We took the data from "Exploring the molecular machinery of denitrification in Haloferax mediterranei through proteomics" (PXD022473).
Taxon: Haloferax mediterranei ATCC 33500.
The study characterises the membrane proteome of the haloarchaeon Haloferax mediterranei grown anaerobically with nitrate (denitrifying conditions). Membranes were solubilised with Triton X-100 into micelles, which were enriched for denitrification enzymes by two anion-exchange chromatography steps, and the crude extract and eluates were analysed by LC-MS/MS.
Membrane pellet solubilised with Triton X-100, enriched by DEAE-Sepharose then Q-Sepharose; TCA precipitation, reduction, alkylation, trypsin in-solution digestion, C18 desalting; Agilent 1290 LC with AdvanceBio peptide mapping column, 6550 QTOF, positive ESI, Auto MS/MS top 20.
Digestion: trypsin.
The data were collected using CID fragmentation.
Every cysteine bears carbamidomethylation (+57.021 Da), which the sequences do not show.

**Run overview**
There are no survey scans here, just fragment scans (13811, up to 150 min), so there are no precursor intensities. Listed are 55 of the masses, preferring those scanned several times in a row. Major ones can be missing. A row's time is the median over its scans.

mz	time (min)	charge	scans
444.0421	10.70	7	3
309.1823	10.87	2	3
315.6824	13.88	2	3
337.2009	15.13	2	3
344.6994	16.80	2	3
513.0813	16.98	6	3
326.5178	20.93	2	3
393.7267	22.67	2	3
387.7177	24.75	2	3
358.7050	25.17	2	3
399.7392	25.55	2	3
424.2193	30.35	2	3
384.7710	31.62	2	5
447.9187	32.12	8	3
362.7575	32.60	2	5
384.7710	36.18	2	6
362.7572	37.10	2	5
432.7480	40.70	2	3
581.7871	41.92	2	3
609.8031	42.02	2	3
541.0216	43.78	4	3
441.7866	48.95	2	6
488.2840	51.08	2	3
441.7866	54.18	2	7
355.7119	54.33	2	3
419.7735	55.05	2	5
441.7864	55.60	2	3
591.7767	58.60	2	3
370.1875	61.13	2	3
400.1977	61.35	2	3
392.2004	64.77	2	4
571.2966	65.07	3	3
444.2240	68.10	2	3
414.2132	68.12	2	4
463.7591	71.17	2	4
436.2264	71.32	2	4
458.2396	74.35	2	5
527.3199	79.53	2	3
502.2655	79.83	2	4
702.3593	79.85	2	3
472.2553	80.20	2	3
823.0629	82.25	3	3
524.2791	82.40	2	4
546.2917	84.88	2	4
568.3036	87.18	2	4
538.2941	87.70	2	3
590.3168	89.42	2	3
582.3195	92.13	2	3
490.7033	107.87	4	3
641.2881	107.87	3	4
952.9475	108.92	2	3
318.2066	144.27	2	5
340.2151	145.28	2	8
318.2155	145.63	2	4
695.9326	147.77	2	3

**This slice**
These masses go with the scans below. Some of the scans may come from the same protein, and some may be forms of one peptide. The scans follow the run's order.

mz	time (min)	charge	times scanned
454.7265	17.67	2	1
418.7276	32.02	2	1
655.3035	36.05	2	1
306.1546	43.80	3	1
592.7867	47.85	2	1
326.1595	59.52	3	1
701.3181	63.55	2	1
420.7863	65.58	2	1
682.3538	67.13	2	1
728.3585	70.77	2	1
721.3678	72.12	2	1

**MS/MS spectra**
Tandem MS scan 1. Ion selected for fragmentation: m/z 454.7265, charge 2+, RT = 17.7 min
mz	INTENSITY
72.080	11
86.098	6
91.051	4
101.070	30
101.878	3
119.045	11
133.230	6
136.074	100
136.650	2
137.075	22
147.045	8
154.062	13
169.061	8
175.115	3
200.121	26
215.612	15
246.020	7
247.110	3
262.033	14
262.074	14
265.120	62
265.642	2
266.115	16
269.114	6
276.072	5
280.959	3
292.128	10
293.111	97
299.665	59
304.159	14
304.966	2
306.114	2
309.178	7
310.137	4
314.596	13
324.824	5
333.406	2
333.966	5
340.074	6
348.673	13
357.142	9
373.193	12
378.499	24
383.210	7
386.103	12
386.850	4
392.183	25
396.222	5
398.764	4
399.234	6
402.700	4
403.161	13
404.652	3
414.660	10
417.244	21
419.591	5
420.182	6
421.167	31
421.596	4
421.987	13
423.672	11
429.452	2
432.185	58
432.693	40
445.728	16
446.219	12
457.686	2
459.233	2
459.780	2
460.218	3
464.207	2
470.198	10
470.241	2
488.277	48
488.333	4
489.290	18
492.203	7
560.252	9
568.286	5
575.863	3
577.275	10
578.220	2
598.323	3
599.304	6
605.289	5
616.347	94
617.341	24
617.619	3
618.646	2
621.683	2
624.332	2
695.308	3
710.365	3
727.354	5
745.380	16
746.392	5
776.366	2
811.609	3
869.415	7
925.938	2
Assignment: YEQALER (95%)
From: Superoxide dismutase (sodA, I3R8L9)
Peak assignments:
ion	m/z
y1	175.12
y2	304.16
y3	417.24
y4	488.28
y5	616.35
y6	745.38
y6++	373.19
b2	293.11
b3	421.17
b4	492.20
b5	605.29
y3-H2O	399.23
y5-H2O	598.32
y5-NH3	599.30
y5-H2O++	299.67
y6-H2O	727.35
b3-H2O	403.16
a2	265.12
p-H2O++	445.73
p-NH3++	446.22
Imm-L/I	86.10
Imm-Q	101.07
Imm-Y	136.07

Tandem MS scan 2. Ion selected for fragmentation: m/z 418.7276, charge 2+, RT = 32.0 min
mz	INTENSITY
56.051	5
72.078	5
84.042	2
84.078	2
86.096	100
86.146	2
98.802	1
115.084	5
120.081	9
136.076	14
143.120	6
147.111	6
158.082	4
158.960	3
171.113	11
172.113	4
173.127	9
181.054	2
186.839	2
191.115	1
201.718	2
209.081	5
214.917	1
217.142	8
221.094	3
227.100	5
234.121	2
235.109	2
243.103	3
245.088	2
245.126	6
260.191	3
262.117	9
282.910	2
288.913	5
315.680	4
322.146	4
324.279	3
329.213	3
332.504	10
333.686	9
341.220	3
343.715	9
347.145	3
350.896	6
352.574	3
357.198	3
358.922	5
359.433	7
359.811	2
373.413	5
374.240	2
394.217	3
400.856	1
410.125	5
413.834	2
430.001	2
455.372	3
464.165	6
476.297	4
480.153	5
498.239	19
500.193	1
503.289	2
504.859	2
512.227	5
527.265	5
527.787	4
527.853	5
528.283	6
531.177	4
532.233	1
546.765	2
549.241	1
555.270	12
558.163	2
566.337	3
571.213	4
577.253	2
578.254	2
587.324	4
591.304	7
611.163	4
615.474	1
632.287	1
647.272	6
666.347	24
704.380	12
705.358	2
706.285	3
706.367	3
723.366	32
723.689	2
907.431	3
Assignment: LGYENIK (98%)
From: Carbon starvation protein A (cstA, I3R8S1)
Peak assignments:
ion	m/z
y1	147.11
y3	374.24
y4	503.29
y5	666.35
y6	723.37
b2	171.11
b5	577.25
y6-H2O	705.36
a2	143.12
Imm-L/I	86.10
Imm-Y	136.08

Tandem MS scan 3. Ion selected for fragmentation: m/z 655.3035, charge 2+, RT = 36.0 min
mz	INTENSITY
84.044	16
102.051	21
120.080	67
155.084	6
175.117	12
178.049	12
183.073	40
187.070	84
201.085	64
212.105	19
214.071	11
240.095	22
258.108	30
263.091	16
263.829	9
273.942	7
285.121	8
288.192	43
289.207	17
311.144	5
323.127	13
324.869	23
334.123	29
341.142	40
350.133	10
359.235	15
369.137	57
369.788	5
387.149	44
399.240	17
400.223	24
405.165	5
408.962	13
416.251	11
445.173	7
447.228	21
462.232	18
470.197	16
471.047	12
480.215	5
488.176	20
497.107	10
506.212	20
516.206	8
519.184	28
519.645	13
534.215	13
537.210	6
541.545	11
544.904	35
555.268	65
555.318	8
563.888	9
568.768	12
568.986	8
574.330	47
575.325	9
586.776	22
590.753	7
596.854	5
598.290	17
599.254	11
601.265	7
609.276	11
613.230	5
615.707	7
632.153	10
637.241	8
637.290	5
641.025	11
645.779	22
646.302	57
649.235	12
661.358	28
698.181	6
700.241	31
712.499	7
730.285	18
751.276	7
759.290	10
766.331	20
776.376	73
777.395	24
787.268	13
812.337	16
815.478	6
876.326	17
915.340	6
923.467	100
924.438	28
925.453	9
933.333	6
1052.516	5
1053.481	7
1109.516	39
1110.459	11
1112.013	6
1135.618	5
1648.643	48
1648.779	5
Assignment: EAGEFDSSAGAIR (99%)
From: Superoxide dismutase (sodA, I3R8L9)
Peak assignments:
ion	m/z
y1	175.12
y3	359.24
y6	574.33
y7	661.36
y8	776.38
y9	923.47
y9++	462.23
y10	1052.52
y11	1109.52
y11++	555.27
b2	201.09
b3	258.11
b4	387.15
b5	534.22
b6	649.24
y4-NH3	399.24
b2-H2O	183.07
b3-H2O	240.10
b4-H2O	369.14
b5-H2O	516.21
b9-H2O	876.33
p-H2O++	646.30
internal GE	187.07
internal FDS	350.13
Imm-E-H2O	84.04
Imm-F	120.08

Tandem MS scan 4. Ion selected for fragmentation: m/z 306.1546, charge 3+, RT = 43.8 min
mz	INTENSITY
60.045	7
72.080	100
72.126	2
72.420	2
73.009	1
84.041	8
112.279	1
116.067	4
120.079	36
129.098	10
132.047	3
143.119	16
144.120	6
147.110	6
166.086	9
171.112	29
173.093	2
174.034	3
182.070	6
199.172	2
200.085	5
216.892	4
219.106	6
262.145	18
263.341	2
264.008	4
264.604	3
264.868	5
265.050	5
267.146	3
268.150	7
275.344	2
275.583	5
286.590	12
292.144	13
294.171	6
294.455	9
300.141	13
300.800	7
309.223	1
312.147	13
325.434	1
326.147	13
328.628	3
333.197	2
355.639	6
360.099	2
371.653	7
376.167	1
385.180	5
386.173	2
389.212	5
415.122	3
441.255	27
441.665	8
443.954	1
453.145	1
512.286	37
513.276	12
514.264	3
Assignment: no peptide assigned

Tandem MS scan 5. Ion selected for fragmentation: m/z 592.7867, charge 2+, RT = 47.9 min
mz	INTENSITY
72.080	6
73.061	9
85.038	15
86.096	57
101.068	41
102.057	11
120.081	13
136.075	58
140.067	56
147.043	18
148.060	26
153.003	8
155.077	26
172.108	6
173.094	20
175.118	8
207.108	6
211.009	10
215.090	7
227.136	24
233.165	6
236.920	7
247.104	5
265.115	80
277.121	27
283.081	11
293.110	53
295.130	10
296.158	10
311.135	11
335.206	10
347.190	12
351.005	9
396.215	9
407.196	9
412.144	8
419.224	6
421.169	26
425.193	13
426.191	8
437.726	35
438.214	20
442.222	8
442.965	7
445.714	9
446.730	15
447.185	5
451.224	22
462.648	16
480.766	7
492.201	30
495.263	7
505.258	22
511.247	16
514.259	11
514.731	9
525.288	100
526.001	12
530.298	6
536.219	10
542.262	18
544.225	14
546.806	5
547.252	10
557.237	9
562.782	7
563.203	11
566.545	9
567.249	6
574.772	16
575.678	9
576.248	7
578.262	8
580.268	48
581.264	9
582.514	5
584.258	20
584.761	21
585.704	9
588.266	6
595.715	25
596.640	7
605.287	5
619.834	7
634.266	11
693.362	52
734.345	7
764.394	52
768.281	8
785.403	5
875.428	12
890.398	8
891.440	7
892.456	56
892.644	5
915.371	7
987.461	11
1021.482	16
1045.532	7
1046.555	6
Against scan 1, the neutral mass is about 276.12 Da heavier. The peaks in common include scan 1's b2, b3, b4 and b5. Moved by the same mass: scan 1's y1 to 451.22 (y3 here), y2 to 580.27 (y4 here), y3 to 693.36 (y5 here), y4 to 764.39 (y6 here), y5 to 892.46 (y7 here).
Assignment: YEQALERFE (90%)
From: Superoxide dismutase (sodA, I3R8L9)
Peak assignments:
ion	m/z
y1	148.06
y2	295.13
y3	451.22
y4	580.27
y5	693.36
y6	764.39
y7	892.46
y7++	446.73
y8	1021.48
y8++	511.25
b2	293.11
b3	421.17
b4	492.20
b5	605.29
b6	734.35
b7++	445.71
y2-H2O	277.12
y7-NH3	875.43
y7-H2O++	437.73
y7-NH3++	438.21
b5-NH3	588.27
a2	265.12
p-NH3++	584.26
Imm-L/I	86.10
Imm-F	120.08
Imm-Y	136.08
p-NH3++ isotope	584.76

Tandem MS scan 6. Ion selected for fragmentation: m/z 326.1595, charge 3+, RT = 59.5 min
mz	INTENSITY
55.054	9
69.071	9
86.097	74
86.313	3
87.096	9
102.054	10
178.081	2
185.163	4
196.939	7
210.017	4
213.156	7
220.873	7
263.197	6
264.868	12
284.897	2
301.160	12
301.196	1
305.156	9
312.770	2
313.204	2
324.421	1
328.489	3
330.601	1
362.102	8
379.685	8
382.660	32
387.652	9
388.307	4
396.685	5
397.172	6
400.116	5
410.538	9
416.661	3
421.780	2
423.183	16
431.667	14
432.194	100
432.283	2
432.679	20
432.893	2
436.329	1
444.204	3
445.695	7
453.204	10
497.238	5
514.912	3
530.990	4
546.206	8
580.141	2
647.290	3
Assignment: unidentified

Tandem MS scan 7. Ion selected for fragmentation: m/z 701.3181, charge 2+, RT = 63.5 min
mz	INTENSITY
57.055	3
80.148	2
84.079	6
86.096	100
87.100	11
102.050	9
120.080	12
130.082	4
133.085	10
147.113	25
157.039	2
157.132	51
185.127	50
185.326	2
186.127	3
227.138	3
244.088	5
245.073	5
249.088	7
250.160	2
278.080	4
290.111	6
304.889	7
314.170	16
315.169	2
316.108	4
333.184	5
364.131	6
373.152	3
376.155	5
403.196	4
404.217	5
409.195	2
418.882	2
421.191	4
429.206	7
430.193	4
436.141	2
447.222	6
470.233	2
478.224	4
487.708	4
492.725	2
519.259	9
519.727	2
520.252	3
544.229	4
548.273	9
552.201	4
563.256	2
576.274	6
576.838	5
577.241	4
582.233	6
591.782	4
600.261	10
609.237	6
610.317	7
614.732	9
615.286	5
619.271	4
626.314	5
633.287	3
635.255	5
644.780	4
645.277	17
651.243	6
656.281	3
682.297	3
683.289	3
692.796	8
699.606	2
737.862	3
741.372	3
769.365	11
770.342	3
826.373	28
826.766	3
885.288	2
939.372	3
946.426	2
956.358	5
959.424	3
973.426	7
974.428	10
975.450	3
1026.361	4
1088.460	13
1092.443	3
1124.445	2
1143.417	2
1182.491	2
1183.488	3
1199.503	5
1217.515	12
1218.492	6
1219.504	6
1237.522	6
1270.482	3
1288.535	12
Assignment: IAEDFGSYDAWK (99%)
From: Superoxide dismutase (sodA, I3R8L9)
Peak assignments:
ion	m/z
y1	147.11
y4	519.26
y6	769.37
y7	826.37
y8	973.43
y9	1088.46
y10	1217.52
y11	1288.54
y11++	644.78
b2	185.13
b3	314.17
b4	429.21
b5	576.27
b6	633.29
y8-H2O++	478.22
y10-H2O	1199.50
y10-H2O++	600.26
b6-H2O	615.29
b11-H2O	1237.52
a2	157.13
a5	548.27
p-NH3++	692.80
internal DAW	373.15
Imm-L/I	86.10
Imm-F	120.08
Imm-L/I isotope	87.10

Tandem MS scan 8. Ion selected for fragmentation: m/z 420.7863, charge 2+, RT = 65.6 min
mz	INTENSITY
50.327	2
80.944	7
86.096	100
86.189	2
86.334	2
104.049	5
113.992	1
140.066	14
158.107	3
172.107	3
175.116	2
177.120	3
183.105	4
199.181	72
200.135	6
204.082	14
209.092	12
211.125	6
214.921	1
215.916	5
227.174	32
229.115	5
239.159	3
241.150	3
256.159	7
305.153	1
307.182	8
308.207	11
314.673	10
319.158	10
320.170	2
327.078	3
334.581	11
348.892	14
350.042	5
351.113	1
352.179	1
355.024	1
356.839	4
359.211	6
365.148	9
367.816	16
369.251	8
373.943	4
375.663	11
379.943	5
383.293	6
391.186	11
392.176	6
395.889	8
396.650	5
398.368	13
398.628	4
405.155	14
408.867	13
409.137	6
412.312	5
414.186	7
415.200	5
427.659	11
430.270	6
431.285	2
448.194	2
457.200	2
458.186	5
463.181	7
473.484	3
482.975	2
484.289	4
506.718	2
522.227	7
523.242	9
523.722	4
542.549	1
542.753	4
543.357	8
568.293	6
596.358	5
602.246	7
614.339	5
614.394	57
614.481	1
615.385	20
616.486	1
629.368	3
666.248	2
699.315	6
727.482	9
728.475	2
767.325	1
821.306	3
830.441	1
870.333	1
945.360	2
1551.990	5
Assignment: ILALALAR (95%)
From: MFS transporter (HFX_1345, I3R496)
Peak assignments:
ion	m/z
y1	175.12
y4	430.27
y5	543.36
y6	614.39
y7	727.48
b2	227.17
a2	199.18
Imm-L/I	86.10

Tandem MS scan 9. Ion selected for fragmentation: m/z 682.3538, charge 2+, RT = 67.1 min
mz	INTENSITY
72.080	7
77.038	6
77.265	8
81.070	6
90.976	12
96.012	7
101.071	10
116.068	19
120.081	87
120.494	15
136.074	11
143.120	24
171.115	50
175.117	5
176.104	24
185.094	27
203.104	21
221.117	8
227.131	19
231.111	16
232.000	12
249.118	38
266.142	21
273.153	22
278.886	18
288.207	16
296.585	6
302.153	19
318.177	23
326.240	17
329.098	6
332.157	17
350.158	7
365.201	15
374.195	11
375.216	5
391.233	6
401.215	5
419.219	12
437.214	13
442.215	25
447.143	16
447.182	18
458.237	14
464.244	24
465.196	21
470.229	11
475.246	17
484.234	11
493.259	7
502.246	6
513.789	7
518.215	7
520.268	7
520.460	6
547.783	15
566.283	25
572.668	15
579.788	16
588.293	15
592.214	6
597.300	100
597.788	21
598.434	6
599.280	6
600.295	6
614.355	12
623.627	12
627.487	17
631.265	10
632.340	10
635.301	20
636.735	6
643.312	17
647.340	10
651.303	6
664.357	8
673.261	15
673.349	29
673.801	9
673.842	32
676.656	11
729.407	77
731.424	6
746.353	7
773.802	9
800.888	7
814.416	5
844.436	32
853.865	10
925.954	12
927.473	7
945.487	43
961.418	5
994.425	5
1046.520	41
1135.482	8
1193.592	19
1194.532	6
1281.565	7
Assignment: AVFTTDPGMGVIR (99%)
From: Probable urocanate hydratase (hutU, I3RB40)
Peak assignments:
ion	m/z
y1	175.12
y2	288.21
y7	729.41
y7++	365.20
y8	844.44
y9	945.49
y10	1046.52
y11	1193.59
y11++	597.30
b2	171.12
b3	318.18
b5	520.27
b6	635.30
y9-H2O	927.47
y9-H2O++	464.24
y11-H2O++	588.29
b4-H2O	401.22
a2	143.12
p-H2O++	673.35
p-NH3++	673.84
internal TT	203.10
internal FTTD	465.20
Imm-V	72.08
Imm-F	120.08

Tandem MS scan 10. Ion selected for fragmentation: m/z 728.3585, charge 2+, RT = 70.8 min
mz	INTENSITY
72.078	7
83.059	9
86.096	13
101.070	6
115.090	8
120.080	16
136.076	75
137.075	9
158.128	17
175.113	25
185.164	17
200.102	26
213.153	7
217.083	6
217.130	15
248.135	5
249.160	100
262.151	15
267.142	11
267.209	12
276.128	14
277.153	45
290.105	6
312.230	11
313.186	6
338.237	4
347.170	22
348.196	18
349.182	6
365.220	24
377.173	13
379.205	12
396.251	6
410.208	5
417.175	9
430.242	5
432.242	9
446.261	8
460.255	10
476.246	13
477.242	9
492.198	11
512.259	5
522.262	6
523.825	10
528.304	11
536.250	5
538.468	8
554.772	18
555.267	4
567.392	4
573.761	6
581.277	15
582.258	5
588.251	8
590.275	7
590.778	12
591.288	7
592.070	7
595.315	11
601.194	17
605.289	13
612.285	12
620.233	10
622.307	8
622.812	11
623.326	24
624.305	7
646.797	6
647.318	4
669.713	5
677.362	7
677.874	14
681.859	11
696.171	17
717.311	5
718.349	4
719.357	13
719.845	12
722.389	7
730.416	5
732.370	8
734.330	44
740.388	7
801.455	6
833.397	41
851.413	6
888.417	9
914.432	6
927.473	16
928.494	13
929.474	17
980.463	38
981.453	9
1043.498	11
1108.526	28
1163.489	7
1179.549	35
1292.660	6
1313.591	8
Assignment: YLAQFVELDDSR (99%)
From: Carbon starvation protein A (cstA, I3R8S1)
Peak assignments:
ion	m/z
y2	262.15
y3	377.17
y4	492.20
y5	605.29
y6	734.33
y7	833.40
y8	980.46
y9	1108.53
y9++	554.77
y10	1179.55
y10++	590.28
y11	1292.66
b2	277.15
b3	348.20
b4	476.25
b5	623.33
b6	722.39
b7	851.41
y6-NH3	717.31
y10-H2O++	581.28
a2	249.16
p-H2O++	719.36
p-NH3++	719.85
internal AQ	200.10
internal LAQ	313.19
internal AQF	347.17
internal LAQF	460.26
Imm-L/I	86.10
Imm-Q	101.07
Imm-F	120.08
Imm-Y	136.08

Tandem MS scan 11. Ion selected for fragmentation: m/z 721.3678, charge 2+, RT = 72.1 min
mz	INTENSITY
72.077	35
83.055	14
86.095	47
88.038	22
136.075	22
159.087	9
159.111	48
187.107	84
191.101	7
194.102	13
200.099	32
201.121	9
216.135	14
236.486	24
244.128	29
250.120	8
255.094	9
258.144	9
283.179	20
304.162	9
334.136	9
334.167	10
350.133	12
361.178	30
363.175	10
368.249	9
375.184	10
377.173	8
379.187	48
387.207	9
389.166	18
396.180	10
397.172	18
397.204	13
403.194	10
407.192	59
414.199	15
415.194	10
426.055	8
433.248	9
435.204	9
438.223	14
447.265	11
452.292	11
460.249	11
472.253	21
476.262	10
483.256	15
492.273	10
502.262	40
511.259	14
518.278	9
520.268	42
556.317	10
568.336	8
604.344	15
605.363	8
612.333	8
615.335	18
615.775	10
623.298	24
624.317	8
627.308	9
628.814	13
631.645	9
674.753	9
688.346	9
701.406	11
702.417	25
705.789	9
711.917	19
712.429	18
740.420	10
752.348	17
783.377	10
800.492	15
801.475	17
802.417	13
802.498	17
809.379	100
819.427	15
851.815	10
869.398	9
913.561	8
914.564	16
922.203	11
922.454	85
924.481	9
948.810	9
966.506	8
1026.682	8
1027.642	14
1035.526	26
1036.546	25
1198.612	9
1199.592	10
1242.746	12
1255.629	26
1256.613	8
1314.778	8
Assignment: SVGYIIGEYVGER (99%)
From: Carbon starvation protein A (cstA, I3R8S1)
Peak assignments:
ion	m/z
y2	304.16
y3	361.18
y4	460.25
y6	752.35
y7	809.38
y8	922.45
y9++	518.28
y10	1198.61
y11	1255.63
b2	187.11
b3	244.13
b4	407.19
b5	520.27
b8	819.43
b5-H2O	502.26
a2	159.11
a3	216.14
internal GEY	350.13
Imm-L/I	86.10
Imm-Y	136.08

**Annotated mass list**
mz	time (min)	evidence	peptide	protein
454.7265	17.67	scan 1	YEQALER	sodA
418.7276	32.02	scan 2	LGYENIK	cstA
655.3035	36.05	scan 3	EAGEFDSSAGAIR	sodA
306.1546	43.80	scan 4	unknown	-
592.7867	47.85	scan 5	YEQALERFE	sodA
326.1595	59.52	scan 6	unknown	-
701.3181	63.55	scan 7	IAEDFGSYDAWK	sodA
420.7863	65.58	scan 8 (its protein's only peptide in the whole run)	ILALALAR	MFS transporter (I3R496) (rests on one peptide)
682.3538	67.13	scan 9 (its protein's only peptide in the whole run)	AVFTTDPGMGVIR	hutU (rests on one peptide)
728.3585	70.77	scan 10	YLAQFVELDDSR	cstA
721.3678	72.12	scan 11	SVGYIIGEYVGER	cstA

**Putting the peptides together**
- Scans 1, 3, 5 and 7: 4 peptides of Superoxide dismutase (sodA, I3R8L9). These scans cover residues 51-63, 98-109 and 191-199 of its 199 residues.
- Scans 2, 10 and 11: 3 peptides of Carbon starvation protein A (cstA, I3R8S1). These scans cover residues 25-36, 116-128 and 581-587 of its 606 residues.